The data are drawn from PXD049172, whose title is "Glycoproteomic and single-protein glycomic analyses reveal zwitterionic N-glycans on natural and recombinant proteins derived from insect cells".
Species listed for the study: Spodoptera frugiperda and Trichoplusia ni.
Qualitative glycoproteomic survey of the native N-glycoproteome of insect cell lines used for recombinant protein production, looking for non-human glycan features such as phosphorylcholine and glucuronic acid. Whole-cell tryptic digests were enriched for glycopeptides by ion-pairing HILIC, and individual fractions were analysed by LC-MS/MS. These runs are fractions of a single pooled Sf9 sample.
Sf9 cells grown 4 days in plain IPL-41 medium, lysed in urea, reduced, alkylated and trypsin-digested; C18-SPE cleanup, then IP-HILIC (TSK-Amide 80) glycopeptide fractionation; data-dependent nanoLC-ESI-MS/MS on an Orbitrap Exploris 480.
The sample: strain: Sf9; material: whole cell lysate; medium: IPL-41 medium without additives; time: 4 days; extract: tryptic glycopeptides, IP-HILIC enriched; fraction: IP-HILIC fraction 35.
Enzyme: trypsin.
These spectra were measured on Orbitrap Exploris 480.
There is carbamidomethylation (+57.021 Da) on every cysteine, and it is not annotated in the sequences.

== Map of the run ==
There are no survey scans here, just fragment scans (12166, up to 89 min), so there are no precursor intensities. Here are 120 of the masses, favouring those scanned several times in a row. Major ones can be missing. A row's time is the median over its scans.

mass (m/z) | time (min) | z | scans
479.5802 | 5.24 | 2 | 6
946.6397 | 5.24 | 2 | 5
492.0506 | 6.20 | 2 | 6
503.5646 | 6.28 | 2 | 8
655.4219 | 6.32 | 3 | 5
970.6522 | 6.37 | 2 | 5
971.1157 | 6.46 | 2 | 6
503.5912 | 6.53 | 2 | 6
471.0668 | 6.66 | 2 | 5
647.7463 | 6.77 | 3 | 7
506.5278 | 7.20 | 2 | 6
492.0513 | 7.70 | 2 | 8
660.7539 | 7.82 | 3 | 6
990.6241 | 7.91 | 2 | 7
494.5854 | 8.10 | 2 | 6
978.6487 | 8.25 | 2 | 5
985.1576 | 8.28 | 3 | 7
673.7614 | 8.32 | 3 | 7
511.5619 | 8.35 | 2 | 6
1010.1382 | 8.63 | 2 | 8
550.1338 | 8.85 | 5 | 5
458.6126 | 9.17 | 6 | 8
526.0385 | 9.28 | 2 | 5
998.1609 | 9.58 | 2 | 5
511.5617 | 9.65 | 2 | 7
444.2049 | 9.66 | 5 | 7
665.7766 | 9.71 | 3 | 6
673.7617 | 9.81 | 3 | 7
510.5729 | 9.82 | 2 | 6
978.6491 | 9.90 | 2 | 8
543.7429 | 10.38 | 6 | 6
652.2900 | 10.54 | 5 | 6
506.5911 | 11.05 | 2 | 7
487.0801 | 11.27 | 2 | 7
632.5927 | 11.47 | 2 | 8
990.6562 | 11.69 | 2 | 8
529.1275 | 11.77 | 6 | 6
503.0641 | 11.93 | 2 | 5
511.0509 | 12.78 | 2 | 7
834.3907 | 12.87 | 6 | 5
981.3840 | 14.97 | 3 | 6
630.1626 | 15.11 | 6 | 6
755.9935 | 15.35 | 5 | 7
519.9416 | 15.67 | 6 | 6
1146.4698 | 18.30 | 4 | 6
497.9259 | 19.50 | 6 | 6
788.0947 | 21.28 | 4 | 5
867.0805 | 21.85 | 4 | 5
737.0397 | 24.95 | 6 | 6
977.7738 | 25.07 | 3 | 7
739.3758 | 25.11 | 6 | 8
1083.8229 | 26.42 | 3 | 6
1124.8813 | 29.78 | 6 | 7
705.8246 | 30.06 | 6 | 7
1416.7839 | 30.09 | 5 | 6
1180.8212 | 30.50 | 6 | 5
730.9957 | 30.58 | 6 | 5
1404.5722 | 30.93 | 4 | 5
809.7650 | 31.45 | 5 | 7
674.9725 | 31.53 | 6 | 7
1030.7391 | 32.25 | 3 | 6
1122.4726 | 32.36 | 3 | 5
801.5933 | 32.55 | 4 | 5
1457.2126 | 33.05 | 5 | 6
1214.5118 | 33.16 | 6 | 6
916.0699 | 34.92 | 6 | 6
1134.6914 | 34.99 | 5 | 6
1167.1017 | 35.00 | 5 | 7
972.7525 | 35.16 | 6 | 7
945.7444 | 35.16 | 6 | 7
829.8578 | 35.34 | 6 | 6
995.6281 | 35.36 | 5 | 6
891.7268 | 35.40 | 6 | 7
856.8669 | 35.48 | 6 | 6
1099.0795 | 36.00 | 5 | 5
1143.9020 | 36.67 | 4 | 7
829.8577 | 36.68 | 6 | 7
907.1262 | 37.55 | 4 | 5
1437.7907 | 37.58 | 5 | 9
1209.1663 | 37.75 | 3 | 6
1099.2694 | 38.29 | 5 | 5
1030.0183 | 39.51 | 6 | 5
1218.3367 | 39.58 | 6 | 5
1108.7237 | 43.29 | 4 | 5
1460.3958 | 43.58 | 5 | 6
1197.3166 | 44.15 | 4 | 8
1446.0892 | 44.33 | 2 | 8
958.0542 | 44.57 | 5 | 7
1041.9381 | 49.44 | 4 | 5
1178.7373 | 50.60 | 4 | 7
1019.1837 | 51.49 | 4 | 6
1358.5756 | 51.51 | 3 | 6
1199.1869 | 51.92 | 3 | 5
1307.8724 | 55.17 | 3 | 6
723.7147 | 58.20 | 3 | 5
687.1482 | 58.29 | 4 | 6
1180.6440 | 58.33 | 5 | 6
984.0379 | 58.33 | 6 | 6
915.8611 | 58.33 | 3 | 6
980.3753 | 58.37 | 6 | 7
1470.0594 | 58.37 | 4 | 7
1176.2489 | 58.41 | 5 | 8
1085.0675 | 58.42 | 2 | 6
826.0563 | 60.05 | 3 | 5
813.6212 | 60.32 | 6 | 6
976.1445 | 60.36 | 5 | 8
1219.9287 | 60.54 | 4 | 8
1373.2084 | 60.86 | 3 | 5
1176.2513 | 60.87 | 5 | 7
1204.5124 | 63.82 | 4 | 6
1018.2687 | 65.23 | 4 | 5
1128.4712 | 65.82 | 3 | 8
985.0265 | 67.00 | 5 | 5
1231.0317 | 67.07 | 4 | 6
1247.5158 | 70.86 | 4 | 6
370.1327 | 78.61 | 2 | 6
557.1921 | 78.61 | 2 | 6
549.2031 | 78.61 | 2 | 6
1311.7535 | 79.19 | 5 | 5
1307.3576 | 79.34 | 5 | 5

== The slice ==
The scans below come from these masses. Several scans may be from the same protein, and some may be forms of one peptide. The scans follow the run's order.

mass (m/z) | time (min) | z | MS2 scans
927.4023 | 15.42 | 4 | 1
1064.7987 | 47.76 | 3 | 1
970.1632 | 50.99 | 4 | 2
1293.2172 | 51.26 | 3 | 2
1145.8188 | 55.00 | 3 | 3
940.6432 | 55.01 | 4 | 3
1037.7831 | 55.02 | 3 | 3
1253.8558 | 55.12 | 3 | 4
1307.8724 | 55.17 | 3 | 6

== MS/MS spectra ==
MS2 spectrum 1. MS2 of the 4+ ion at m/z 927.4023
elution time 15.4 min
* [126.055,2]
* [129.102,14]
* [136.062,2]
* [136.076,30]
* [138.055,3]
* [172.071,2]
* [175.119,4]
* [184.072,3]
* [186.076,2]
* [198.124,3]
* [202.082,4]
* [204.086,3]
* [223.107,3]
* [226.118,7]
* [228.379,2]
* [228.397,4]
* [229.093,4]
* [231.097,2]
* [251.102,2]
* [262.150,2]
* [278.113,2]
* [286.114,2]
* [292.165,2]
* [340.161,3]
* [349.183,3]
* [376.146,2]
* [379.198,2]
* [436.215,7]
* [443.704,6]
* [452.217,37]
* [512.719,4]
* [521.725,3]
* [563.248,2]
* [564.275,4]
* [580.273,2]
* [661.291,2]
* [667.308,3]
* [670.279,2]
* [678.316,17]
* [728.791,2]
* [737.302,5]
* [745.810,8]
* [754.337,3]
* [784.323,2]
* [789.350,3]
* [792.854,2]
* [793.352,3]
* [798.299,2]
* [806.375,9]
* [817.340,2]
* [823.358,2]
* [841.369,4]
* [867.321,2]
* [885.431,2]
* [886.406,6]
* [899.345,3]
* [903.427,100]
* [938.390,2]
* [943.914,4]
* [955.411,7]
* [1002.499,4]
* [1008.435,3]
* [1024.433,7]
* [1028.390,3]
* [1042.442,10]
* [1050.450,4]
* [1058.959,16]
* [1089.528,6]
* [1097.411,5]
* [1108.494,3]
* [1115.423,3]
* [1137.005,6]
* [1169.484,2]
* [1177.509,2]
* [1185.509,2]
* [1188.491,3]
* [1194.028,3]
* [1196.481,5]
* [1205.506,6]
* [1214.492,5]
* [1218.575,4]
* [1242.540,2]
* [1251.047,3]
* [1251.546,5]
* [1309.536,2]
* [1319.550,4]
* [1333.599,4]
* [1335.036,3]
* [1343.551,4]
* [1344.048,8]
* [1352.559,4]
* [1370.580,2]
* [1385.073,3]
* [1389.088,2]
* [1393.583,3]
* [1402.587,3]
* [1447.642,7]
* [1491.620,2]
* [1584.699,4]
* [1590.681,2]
Proposed peptide: KYSSNSSSNSYNNGVTESNTHNDESVPQNQSSSR picked at isotope +1
Confidence: 0.98
Could also be: n/a
From: Serine-rich adhesin for platelets-like isoform X1 (LOC118282063, A0A9R0EAK1)
Assigned peaks:
* 175.119 = y1
* 262.150 = y2
* 349.183 = y3
* 436.215 = y4
* 564.275 = y5
* 678.316 = y6
* 806.375 = y7
* 903.427 = y8
* 452.217 = y8++
* 1002.499 = y9
* 1089.528 = y10
* 1218.575 = y11
* 1333.599 = y12
* 1447.642 = y13
* 1584.699 = y14
* 792.854 = y14++
* 943.914 = y17++
* 1008.435 = y18++
* 1058.959 = y19++
* 1108.494 = y20++
* 1137.005 = y21++
* 1194.028 = y22++
* 1251.047 = y23++
* 292.165 = b2
* 379.198 = b3
* 580.273 = b5
* 667.308 = b6
* 754.337 = b7
* 841.369 = b8
* 955.411 = b9
* 1042.442 = b10
* 521.725 = b10++
* 1205.506 = b11
* 1319.550 = b12
* 745.810 = b14++
* 1352.559 = b25++
* 661.291 = y6-NH3
* 789.350 = y7-NH3
* 886.406 = y8-NH3
* 443.704 = y8-NH3++
* 1050.450 = y19-NH3++
* 1185.509 = y22-NH3++
* 1242.540 = y23-NH3++
* 563.248 = b5-NH3
* 823.358 = b8-H2O
* 938.390 = b9-NH3
* 1024.433 = b10-H2O
* 512.719 = b10-H2O++
* 1343.551 = b25-H2O++
* 1344.048 = b25-NH3++
* 1393.583 = b26-NH3++
* 1177.509 = a11
* 172.071 = int. NG
* 184.072 = int. SN-H2O
* 198.124 = int. PQ-CO
* 202.082 = int. SN
* 223.107 = int. YS-CO
* 226.118 = int. PQ
* 229.093 = int. NN
* 231.097 = int. TE
* 251.102 = int. YS
* 278.113 = int. YN
* 286.114 = int. NNG
* 340.161 = int. PQN
* 376.146 = int. SSNS
* 136.076 = imm(Y)
* 793.352 = y14++ isotope
* 1251.546 = y23++ isotope

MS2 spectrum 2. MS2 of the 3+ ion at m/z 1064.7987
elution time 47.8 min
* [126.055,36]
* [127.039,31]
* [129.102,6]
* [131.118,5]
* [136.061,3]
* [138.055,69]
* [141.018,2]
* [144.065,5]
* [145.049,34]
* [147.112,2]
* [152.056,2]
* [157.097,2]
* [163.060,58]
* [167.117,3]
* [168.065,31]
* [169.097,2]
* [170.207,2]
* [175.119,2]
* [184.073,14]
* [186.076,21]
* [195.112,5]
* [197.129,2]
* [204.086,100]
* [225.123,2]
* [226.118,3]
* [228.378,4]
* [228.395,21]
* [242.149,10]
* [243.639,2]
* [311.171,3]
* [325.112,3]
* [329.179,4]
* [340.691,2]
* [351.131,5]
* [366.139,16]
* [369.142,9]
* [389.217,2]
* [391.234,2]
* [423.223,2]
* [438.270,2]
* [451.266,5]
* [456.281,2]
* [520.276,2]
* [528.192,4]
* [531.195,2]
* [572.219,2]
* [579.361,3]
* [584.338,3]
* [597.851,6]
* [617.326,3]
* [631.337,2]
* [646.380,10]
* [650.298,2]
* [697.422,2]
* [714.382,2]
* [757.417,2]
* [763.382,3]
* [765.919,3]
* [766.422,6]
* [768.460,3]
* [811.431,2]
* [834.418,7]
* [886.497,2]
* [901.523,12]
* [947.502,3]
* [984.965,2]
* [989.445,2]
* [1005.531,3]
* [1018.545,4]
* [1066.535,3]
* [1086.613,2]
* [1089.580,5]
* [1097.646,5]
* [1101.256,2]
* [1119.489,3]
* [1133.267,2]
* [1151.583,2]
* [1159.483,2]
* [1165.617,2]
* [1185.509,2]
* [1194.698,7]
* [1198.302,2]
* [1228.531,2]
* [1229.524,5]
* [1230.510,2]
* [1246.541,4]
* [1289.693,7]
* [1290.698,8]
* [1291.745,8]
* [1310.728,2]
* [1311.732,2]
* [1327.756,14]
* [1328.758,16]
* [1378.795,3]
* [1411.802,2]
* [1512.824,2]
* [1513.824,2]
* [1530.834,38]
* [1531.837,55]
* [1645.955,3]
Proposed peptide: LQSLAALALDAN(+1864.63)K
Confidence: 0.90
Could also be: n/a
From: Alkaline phosphatase (LOC118267498, A0A9R0D242)
Assigned peaks:
* 147.112 = y1
* 631.337 = y6
* 886.497 = y9
* 1086.613 = y11
* 242.149 = b2
* 329.179 = b3
* 584.338 = b6
* 697.422 = b7
* 768.460 = b8
* 129.102 = y1-H2O
* 225.123 = b2-NH3
* 311.171 = b3-H2O
* 138.055 = ox HexNAc fragment
* 144.065 = ox HexNAc fragment
* 168.065 = ox HexNAc-2H2O
* 186.076 = ox HexNAc-H2O
* 204.086 = ox HexNAc
* 366.139 = ox HexHexNAc
* 528.192 = ox Hex2HexNAc
* 765.919 = Y1++
* 1327.756 = Y0
* 1530.834 = Y1
* 766.422 = Y1++ isotope
* 1328.758 = Y0 isotope
* 1531.837 = Y1 isotope

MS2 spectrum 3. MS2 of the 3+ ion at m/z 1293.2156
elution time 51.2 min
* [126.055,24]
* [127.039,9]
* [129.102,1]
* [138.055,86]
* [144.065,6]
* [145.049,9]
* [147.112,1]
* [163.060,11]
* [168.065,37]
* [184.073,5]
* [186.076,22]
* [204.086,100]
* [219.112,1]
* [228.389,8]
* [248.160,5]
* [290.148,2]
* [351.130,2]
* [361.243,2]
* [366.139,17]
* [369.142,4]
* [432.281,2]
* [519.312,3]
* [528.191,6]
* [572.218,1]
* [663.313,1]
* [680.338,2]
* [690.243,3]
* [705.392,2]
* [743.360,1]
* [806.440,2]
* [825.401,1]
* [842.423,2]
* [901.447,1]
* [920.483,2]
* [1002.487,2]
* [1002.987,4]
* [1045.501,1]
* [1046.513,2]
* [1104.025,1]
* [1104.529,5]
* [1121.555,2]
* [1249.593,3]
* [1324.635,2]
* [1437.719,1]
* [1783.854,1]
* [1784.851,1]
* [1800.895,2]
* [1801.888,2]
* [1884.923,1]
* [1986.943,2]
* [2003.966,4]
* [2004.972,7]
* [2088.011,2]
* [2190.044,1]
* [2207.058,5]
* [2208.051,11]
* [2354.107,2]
Proposed peptide: AFAYNLSNNTWSAITK, glycosylated (about 2077 Da of glycan, composition uncertain)
Confidence: 0.90
Could also be: n/a
From: Carboxylesterase 6-like protein (A0A5Q0TZ08)
Assigned peaks:
* 147.112 = y1
* 248.160 = y2
* 361.243 = y3
* 432.281 = y4
* 519.312 = y5
* 705.392 = y6
* 806.440 = y7
* 920.483 = y8
* 1121.555 = y10
* 219.112 = b2
* 290.148 = b3
* 680.338 = b6
* 129.102 = y1-H2O
* 1104.529 = y10-NH3
* 663.313 = b6-NH3
* 138.055 = ox HexNAc fragment
* 144.065 = ox HexNAc fragment
* 168.065 = ox HexNAc-2H2O
* 186.076 = ox HexNAc-H2O
* 204.086 = ox HexNAc
* 366.139 = ox HexHexNAc
* 528.191 = ox Hex2HexNAc
* 1002.487 = Y1++
* 1104.025 = Y2++
* 1800.895 = Y0
* 2003.966 = Y1
* 2207.058 = Y2
* 1002.987 = Y1++ isotope
* 1801.888 = Y0 isotope
* 2004.972 = Y1 isotope
* 2208.051 = Y2 isotope

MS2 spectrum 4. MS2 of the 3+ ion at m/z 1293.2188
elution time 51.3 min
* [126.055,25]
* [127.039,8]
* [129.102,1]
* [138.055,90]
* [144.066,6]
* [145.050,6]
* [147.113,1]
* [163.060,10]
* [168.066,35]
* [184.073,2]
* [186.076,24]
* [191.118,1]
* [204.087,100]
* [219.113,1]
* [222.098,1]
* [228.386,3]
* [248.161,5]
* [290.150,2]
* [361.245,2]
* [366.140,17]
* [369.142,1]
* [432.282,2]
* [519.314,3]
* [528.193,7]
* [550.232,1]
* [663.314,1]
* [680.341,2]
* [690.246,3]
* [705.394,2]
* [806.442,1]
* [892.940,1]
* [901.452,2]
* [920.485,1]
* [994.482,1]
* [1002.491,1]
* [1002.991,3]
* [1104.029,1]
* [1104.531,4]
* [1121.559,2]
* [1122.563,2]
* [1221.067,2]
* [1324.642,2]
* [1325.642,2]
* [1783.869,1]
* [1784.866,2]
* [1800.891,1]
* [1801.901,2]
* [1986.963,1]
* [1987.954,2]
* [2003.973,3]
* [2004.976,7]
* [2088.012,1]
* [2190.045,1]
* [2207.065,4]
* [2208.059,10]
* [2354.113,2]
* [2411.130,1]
Proposed peptide: AFAYNLSNNTWSAITK carrying about 2077 Da of N-glycan of unsettled composition
Confidence: 0.90
Could also be: n/a
From: Carboxylesterase 6-like protein (A0A5Q0TZ08)
Assigned peaks:
* 147.113 = y1
* 248.161 = y2
* 361.245 = y3
* 432.282 = y4
* 519.314 = y5
* 705.394 = y6
* 806.442 = y7
* 920.485 = y8
* 1121.559 = y10
* 219.113 = b2
* 290.150 = b3
* 680.341 = b6
* 129.102 = y1-H2O
* 1104.531 = y10-NH3
* 550.232 = b5-NH3
* 663.314 = b6-NH3
* 191.118 = a2
* 138.055 = ox HexNAc fragment
* 144.066 = ox HexNAc fragment
* 168.066 = ox HexNAc-2H2O
* 186.076 = ox HexNAc-H2O
* 204.087 = ox HexNAc
* 366.140 = ox HexHexNAc
* 528.193 = ox Hex2HexNAc
* 1002.491 = Y1++
* 1104.029 = Y2++
* 1800.891 = Y0
* 2003.973 = Y1
* 2207.065 = Y2
* 1002.991 = Y1++ isotope
* 1122.563 = y10 isotope
* 1801.901 = Y0 isotope
* 2004.976 = Y1 isotope

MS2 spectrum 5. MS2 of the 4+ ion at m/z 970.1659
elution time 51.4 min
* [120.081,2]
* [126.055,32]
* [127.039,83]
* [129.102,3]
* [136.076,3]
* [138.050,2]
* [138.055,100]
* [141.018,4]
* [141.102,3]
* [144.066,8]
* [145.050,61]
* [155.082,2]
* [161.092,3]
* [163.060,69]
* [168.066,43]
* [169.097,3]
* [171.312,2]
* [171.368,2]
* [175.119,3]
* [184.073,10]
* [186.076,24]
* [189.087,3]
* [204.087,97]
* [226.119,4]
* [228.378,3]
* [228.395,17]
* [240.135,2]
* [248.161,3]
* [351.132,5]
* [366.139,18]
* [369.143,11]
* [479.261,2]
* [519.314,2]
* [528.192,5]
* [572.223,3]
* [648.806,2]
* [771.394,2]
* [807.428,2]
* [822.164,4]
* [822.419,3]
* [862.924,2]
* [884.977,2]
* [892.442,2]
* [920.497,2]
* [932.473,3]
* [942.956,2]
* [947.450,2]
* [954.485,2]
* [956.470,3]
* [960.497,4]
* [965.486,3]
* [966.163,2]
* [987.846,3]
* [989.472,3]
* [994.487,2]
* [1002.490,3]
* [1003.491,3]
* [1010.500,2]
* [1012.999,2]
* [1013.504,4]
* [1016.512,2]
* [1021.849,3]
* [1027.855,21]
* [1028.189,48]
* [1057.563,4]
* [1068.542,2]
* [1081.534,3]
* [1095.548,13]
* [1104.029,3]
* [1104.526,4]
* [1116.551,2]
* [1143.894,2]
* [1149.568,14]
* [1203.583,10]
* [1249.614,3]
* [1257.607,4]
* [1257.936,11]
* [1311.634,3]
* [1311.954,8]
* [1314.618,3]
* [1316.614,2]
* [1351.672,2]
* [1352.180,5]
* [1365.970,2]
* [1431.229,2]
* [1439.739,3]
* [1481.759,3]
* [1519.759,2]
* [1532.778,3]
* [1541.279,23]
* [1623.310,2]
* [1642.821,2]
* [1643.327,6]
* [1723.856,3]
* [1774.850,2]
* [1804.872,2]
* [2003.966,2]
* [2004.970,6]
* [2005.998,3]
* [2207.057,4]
Proposed peptide: AFAYNLSNNTWSAITK with an N-glycan of about 2077 Da, composition not settled
Confidence: 0.90
Could also be: n/a
From: Carboxylesterase 6-like protein (A0A5Q0TZ08)
Assigned peaks:
* 248.161 = y2
* 519.314 = y5
* 920.497 = y8
* 129.102 = y1-H2O
* 1016.512 = y9-H2O
* 1104.526 = y10-NH3
* 138.055 = ox HexNAc fragment
* 144.066 = ox HexNAc fragment
* 168.066 = ox HexNAc-2H2O
* 186.076 = ox HexNAc-H2O
* 204.087 = ox HexNAc
* 366.139 = ox HexHexNAc
* 528.192 = ox Hex2HexNAc
* 1002.490 = Y1++
* 1104.029 = Y2++
* 2003.966 = Y1
* 2207.057 = Y2
* 120.081 = imm(F)
* 136.076 = imm(Y)

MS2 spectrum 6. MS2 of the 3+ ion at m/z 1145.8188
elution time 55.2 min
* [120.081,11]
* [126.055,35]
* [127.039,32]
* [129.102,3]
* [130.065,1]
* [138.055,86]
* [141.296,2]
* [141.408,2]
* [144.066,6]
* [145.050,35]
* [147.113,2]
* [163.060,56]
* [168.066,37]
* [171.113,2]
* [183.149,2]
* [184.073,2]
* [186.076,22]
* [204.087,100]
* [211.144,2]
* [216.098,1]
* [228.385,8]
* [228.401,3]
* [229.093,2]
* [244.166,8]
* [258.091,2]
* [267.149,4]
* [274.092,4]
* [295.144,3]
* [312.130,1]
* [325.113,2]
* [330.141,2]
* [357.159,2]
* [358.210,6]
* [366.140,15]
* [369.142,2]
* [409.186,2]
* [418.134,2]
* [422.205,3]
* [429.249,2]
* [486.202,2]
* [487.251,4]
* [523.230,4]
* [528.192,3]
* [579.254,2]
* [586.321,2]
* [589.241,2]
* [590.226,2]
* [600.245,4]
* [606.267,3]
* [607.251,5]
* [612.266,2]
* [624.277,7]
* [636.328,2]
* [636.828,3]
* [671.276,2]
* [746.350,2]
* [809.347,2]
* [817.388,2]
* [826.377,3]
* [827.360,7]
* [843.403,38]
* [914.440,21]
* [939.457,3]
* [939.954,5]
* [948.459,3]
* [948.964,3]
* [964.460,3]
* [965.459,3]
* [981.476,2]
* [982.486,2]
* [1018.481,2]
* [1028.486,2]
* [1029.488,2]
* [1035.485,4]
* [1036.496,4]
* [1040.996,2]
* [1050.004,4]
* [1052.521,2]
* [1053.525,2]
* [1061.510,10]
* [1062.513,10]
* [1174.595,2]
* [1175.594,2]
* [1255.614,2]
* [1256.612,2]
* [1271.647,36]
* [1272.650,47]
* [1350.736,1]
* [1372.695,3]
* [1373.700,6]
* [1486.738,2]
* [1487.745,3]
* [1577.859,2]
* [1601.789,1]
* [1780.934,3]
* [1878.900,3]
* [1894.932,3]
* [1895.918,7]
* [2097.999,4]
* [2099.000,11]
Proposed peptide: FFNNTPLFAPCVENPK, glycosylated (about 1541 Da of glycan, composition uncertain)
Confidence: 0.90
Could also be: n/a
From: Carboxylesterase 6-like protein (A0A5Q0TZ08)
Assigned peaks:
* 147.113 = y1
* 244.166 = y2
* 358.210 = y3
* 487.251 = y4
* 586.321 = y5
* 746.350 = y6
* 843.403 = y7
* 422.205 = y7++
* 914.440 = y8
* 1061.510 = y9
* 1174.595 = y10
* 1271.647 = y11
* 636.328 = y11++
* 1372.695 = y12
* 1486.738 = y13
* 295.144 = b2
* 409.186 = b3
* 523.230 = b4
* 624.277 = b5
* 981.476 = b8
* 1052.521 = b9
* 129.102 = y1-H2O
* 826.377 = y7-NH3
* 606.267 = b5-H2O
* 607.251 = b5-NH3
* 817.388 = b7-NH3
* 964.460 = b8-NH3
* 1035.485 = b9-NH3
* 267.149 = a2
* 138.055 = ox HexNAc fragment
* 144.066 = ox HexNAc fragment
* 168.066 = ox HexNAc-2H2O
* 186.076 = ox HexNAc-H2O
* 204.087 = ox HexNAc
* 366.140 = ox HexHexNAc
* 528.192 = ox Hex2HexNAc
* 1894.932 = Y0
* 2097.999 = Y1
* 183.149 = int. PL-CO
* 211.144 = int. PL
* 216.098 = int. NT
* 229.093 = int. NN
* 258.091 = int. PC
* 312.130 = int. NNT-H2O
* 330.141 = int. NNT
* 357.159 = int. PCV
* 429.249 = int. PLFA
* 486.202 = int. PCVE
* 600.245 = int. PCVEN
* 120.081 = imm(F)
* 636.828 = y11++ isotope
* 965.459 = b8-NH3 isotope
* 982.486 = b8 isotope
* 1036.496 = b9-NH3 isotope
* 1053.525 = b9 isotope
* 1062.513 = y9 isotope
* 1175.594 = y10 isotope
* 1272.650 = y11 isotope
* 1487.745 = y13 isotope

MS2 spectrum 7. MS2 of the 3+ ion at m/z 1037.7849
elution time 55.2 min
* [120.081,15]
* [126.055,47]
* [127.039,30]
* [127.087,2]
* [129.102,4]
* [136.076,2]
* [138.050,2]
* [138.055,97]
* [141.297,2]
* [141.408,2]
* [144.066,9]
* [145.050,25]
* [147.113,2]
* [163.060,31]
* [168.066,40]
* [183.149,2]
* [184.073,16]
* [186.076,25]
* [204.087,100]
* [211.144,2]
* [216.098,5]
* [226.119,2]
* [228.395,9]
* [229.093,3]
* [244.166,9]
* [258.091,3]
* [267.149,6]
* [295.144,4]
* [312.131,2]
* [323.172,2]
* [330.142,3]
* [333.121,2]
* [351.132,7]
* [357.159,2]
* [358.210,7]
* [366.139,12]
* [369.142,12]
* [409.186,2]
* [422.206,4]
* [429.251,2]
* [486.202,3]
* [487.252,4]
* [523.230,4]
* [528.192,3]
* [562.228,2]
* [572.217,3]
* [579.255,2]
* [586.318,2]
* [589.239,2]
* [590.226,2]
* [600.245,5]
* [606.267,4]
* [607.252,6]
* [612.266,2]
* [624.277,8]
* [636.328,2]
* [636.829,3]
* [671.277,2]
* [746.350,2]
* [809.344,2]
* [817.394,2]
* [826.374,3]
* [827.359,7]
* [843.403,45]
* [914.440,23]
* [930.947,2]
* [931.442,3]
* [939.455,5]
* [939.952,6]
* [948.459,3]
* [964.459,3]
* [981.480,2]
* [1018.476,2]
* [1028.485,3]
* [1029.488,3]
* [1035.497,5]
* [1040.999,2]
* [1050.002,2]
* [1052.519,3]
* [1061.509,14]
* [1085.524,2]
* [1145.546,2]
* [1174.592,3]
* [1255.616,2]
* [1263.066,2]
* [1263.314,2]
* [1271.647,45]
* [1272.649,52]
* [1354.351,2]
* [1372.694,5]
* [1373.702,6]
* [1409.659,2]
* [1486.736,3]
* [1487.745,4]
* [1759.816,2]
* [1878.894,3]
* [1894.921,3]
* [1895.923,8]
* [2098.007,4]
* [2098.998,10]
Proposed peptide: FFN(+1216.42)NTPLFAPCVENPK
Confidence: 0.90
Could also be: n/a
From: Carboxylesterase 6-like protein (A0A5Q0TZ08)
Assigned peaks:
* 147.113 = y1
* 244.166 = y2
* 358.210 = y3
* 487.252 = y4
* 586.318 = y5
* 746.350 = y6
* 843.403 = y7
* 422.206 = y7++
* 914.440 = y8
* 1061.509 = y9
* 1174.592 = y10
* 1271.647 = y11
* 636.328 = y11++
* 1372.694 = y12
* 1486.736 = y13
* 295.144 = b2
* 409.186 = b3
* 523.230 = b4
* 624.277 = b5
* 981.480 = b8
* 1052.519 = b9
* 129.102 = y1-H2O
* 826.374 = y7-NH3
* 606.267 = b5-H2O
* 607.252 = b5-NH3
* 817.394 = b7-NH3
* 964.459 = b8-NH3
* 1035.497 = b9-NH3
* 267.149 = a2
* 138.055 = ox HexNAc fragment
* 144.066 = ox HexNAc fragment
* 168.066 = ox HexNAc-2H2O
* 186.076 = ox HexNAc-H2O
* 204.087 = ox HexNAc
* 366.139 = ox HexHexNAc
* 528.192 = ox Hex2HexNAc
* 1894.921 = Y0
* 2098.007 = Y1
* 183.149 = int. PL-CO
* 211.144 = int. PL
* 216.098 = int. NT
* 229.093 = int. NN
* 258.091 = int. PC
* 312.131 = int. NNT-H2O
* 330.142 = int. NNT
* 357.159 = int. PCV
* 429.251 = int. PLFA
* 486.202 = int. PCVE
* 600.245 = int. PCVEN
* 120.081 = imm(F)
* 1272.649 = y11 isotope
* 1373.702 = y12 isotope
* 1487.745 = y13 isotope
* 1895.923 = Y0 isotope

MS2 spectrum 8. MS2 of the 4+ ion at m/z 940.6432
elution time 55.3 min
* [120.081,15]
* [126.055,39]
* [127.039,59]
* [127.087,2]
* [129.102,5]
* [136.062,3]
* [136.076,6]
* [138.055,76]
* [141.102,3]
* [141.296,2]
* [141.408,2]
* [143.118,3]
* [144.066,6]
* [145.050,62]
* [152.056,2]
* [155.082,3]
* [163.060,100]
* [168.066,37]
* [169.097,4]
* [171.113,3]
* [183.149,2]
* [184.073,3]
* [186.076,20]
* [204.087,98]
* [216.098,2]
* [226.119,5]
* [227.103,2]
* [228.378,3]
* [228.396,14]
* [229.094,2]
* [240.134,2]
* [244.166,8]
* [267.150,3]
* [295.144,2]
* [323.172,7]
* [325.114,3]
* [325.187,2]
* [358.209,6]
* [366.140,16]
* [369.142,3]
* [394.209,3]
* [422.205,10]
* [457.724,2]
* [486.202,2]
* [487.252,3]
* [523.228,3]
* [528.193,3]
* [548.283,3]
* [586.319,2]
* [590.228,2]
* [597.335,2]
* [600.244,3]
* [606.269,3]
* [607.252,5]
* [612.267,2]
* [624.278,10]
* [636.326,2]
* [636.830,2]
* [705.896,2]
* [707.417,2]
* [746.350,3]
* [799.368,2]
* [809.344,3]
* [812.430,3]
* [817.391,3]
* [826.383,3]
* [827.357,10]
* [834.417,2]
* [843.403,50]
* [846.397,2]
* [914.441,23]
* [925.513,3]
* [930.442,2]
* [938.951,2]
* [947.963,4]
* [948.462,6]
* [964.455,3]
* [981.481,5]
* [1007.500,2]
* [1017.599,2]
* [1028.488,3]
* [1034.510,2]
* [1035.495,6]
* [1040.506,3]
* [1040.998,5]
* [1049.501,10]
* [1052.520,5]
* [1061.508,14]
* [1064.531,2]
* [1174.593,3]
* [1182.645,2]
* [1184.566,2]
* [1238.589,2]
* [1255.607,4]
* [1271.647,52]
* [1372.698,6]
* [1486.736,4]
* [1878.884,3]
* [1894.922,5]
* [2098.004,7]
Proposed peptide: FFN(+1864.63)NTPLFAPCVENPK
Confidence: 0.90
Could also be: n/a
From: Carboxylesterase 6-like protein (A0A5Q0TZ08)
Assigned peaks:
* 244.166 = y2
* 358.209 = y3
* 487.252 = y4
* 586.319 = y5
* 746.350 = y6
* 843.403 = y7
* 422.205 = y7++
* 914.441 = y8
* 457.724 = y8++
* 1061.508 = y9
* 1174.593 = y10
* 1271.647 = y11
* 636.326 = y11++
* 1372.698 = y12
* 1486.736 = y13
* 295.144 = b2
* 523.228 = b4
* 624.278 = b5
* 834.417 = b7
* 981.481 = b8
* 1052.520 = b9
* 129.102 = y1-H2O
* 826.383 = y7-NH3
* 606.269 = b5-H2O
* 607.252 = b5-NH3
* 817.391 = b7-NH3
* 964.455 = b8-NH3
* 1034.510 = b9-H2O
* 1035.495 = b9-NH3
* 267.150 = a2
* 138.055 = ox HexNAc fragment
* 144.066 = ox HexNAc fragment
* 168.066 = ox HexNAc-2H2O
* 186.076 = ox HexNAc-H2O
* 204.087 = ox HexNAc
* 366.140 = ox HexHexNAc
* 528.193 = ox Hex2HexNAc
* 947.963 = Y0++
* 1049.501 = Y1++
* 1894.922 = Y0
* 2098.004 = Y1
* 141.102 = int. AP-CO
* 169.097 = int. AP
* 216.098 = int. NT
* 229.094 = int. NN
* 486.202 = int. PCVE
* 600.244 = int. PCVEN
* 120.081 = imm(F)
* 636.830 = y11++ isotope
* 948.462 = Y0++ isotope

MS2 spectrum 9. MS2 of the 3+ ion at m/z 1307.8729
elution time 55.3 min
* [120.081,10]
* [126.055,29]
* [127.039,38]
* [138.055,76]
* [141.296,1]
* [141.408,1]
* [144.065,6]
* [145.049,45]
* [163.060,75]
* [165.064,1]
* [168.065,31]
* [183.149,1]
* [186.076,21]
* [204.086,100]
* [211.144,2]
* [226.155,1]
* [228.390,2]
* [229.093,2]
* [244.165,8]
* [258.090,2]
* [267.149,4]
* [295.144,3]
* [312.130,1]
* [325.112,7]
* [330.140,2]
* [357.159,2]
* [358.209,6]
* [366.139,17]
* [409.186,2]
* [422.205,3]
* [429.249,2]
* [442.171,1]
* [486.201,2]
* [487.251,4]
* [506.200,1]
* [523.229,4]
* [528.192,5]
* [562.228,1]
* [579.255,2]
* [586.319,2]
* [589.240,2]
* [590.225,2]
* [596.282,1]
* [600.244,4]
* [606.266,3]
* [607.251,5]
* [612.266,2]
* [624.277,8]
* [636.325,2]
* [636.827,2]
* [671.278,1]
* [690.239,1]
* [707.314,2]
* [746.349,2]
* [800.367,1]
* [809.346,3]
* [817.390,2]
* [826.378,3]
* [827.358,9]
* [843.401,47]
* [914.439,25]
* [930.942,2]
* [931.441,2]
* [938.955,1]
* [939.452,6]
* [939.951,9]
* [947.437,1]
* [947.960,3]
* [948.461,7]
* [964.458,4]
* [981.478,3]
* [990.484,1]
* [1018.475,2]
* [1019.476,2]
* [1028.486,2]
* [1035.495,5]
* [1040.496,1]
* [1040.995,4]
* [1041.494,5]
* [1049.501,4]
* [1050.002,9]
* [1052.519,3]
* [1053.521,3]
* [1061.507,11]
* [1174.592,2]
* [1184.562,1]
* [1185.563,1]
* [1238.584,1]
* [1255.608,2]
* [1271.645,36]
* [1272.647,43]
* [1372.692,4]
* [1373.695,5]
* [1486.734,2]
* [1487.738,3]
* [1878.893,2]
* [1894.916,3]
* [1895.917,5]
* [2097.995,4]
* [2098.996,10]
Proposed peptide: FFN(+2026.69)NTPLFAPCVENPK
Confidence: 0.90
Could also be: n/a
From: Carboxylesterase 6-like protein (A0A5Q0TZ08)
Assigned peaks:
* 244.165 = y2
* 358.209 = y3
* 487.251 = y4
* 586.319 = y5
* 746.349 = y6
* 843.401 = y7
* 422.205 = y7++
* 914.439 = y8
* 1061.507 = y9
* 1174.592 = y10
* 1271.645 = y11
* 636.325 = y11++
* 1372.692 = y12
* 1486.734 = y13
* 295.144 = b2
* 409.186 = b3
* 523.229 = b4
* 624.277 = b5
* 981.478 = b8
* 1052.519 = b9
* 226.155 = y2-H2O
* 826.378 = y7-NH3
* 506.200 = b4-NH3
* 606.266 = b5-H2O
* 607.251 = b5-NH3
* 817.390 = b7-NH3
* 964.458 = b8-NH3
* 1035.495 = b9-NH3
* 267.149 = a2
* 596.282 = a5
* 138.055 = ox HexNAc fragment
* 144.065 = ox HexNAc fragment
* 168.065 = ox HexNAc-2H2O
* 186.076 = ox HexNAc-H2O
* 204.086 = ox HexNAc
* 366.139 = ox HexHexNAc
* 528.192 = ox Hex2HexNAc
* 947.960 = Y0++
* 1049.501 = Y1++
* 1894.916 = Y0
* 2097.995 = Y1
* 183.149 = int. PL-CO
* 211.144 = int. PL
* 229.093 = int. NN
* 258.090 = int. PC
* 312.130 = int. NNT-H2O
* 330.140 = int. NNT
* 357.159 = int. PCV
* 429.249 = int. PLFA
* 486.201 = int. PCVE
* 600.244 = int. PCVEN
* 120.081 = imm(F)
* 636.827 = y11++ isotope
* 1053.521 = b9 isotope
* 1272.647 = y11 isotope
* 1373.695 = y12 isotope
* 1487.738 = y13 isotope
* 1895.917 = Y0 isotope

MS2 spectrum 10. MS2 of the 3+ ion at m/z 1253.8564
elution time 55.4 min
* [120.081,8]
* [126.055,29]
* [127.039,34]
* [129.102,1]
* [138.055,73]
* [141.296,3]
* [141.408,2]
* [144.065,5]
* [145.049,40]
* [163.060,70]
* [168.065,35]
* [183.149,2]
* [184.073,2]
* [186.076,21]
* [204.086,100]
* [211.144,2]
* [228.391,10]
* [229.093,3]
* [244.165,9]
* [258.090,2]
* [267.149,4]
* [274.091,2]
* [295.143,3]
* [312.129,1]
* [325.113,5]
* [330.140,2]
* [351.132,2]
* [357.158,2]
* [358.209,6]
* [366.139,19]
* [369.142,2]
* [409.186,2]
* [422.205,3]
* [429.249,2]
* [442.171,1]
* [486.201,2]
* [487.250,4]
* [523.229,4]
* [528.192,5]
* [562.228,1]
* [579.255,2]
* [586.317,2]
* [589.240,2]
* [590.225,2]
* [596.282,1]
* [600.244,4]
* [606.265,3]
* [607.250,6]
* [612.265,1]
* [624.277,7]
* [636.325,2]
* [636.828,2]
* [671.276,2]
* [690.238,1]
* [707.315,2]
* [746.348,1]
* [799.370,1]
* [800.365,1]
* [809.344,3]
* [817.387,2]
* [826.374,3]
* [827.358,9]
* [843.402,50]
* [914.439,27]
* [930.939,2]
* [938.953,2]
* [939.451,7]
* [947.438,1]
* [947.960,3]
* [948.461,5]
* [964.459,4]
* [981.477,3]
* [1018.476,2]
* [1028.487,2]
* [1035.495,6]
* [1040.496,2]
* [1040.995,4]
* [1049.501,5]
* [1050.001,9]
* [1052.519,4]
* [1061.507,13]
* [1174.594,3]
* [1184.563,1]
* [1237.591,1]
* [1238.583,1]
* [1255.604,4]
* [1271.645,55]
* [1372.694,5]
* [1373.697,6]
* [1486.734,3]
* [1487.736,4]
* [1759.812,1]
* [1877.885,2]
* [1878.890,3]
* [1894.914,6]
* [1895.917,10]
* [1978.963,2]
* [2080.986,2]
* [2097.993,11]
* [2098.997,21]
Proposed peptide: FFN(+1864.63)NTPLFAPCVENPK
Confidence: 0.90
Could also be: n/a
From: Carboxylesterase 6-like protein (A0A5Q0TZ08)
Assigned peaks:
* 244.165 = y2
* 358.209 = y3
* 487.250 = y4
* 586.317 = y5
* 746.348 = y6
* 843.402 = y7
* 422.205 = y7++
* 914.439 = y8
* 1061.507 = y9
* 1174.594 = y10
* 1271.645 = y11
* 636.325 = y11++
* 1372.694 = y12
* 1486.734 = y13
* 295.143 = b2
* 409.186 = b3
* 523.229 = b4
* 624.277 = b5
* 981.477 = b8
* 1052.519 = b9
* 129.102 = y1-H2O
* 826.374 = y7-NH3
* 606.265 = b5-H2O
* 607.250 = b5-NH3
* 817.387 = b7-NH3
* 964.459 = b8-NH3
* 1035.495 = b9-NH3
* 267.149 = a2
* 596.282 = a5
* 138.055 = ox HexNAc fragment
* 144.065 = ox HexNAc fragment
* 168.065 = ox HexNAc-2H2O
* 186.076 = ox HexNAc-H2O
* 204.086 = ox HexNAc
* 366.139 = ox HexHexNAc
* 528.192 = ox Hex2HexNAc
* 947.960 = Y0++
* 1049.501 = Y1++
* 1894.914 = Y0
* 2097.993 = Y1
* 183.149 = int. PL-CO
* 211.144 = int. PL
* 229.093 = int. NN
* 258.090 = int. PC
* 312.129 = int. NNT-H2O
* 330.140 = int. NNT
* 357.158 = int. PCV
* 429.249 = int. PLFA
* 486.201 = int. PCVE
* 600.244 = int. PCVEN
* 120.081 = imm(F)
* 636.828 = y11++ isotope
* 948.461 = Y0++ isotope
* 1050.001 = Y1++ isotope
* 1373.697 = y12 isotope
* 1487.736 = y13 isotope
* 1895.917 = Y0 isotope
* 2098.997 = Y1 isotope

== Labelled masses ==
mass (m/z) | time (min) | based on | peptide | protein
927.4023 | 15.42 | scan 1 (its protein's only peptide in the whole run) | KYSSNSSSNSYNNGVTESNTHNDESVPQNQSSSR picked at isotope +1 | Serine-rich adhesin for platelets-like isoform X1 (A0A9R0EAK1) (rests on one peptide)
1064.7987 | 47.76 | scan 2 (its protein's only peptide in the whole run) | LQSLAALALDAN(+1864.63)K | Alkaline phosphatase (A0A9R0D242) (rests on one peptide)
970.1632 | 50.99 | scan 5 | AFAYNLSNNTWSAITK, glycosylated (about 2077 Da of glycan, composition uncertain) | Carboxylesterase 6-like protein (A0A5Q0TZ08)
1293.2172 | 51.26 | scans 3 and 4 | AFAYNLSNNTWSAITK with an N-glycan of about 2077 Da, composition not settled | Carboxylesterase 6-like protein (A0A5Q0TZ08)
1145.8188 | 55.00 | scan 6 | FFNNTPLFAPCVENPK plus an N-glycan near 1541 Da; its composition is open | Carboxylesterase 6-like protein (A0A5Q0TZ08)
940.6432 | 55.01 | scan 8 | FFN(+1864.63)NTPLFAPCVENPK | Carboxylesterase 6-like protein (A0A5Q0TZ08)
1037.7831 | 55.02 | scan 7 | FFN(+1216.42)NTPLFAPCVENPK | Carboxylesterase 6-like protein (A0A5Q0TZ08)
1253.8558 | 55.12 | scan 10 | FFN(+1864.63)NTPLFAPCVENPK | Carboxylesterase 6-like protein (A0A5Q0TZ08)
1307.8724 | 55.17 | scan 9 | FFN(+2026.69)NTPLFAPCVENPK | Carboxylesterase 6-like protein (A0A5Q0TZ08)

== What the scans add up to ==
- Scans 3, 4, 5, 6, 7, 8, 9 and 10: 2 peptides of Carboxylesterase 6-like protein (A0A5Q0TZ08). These scans cover residues 273-288 and 466-481 of its 556 residues.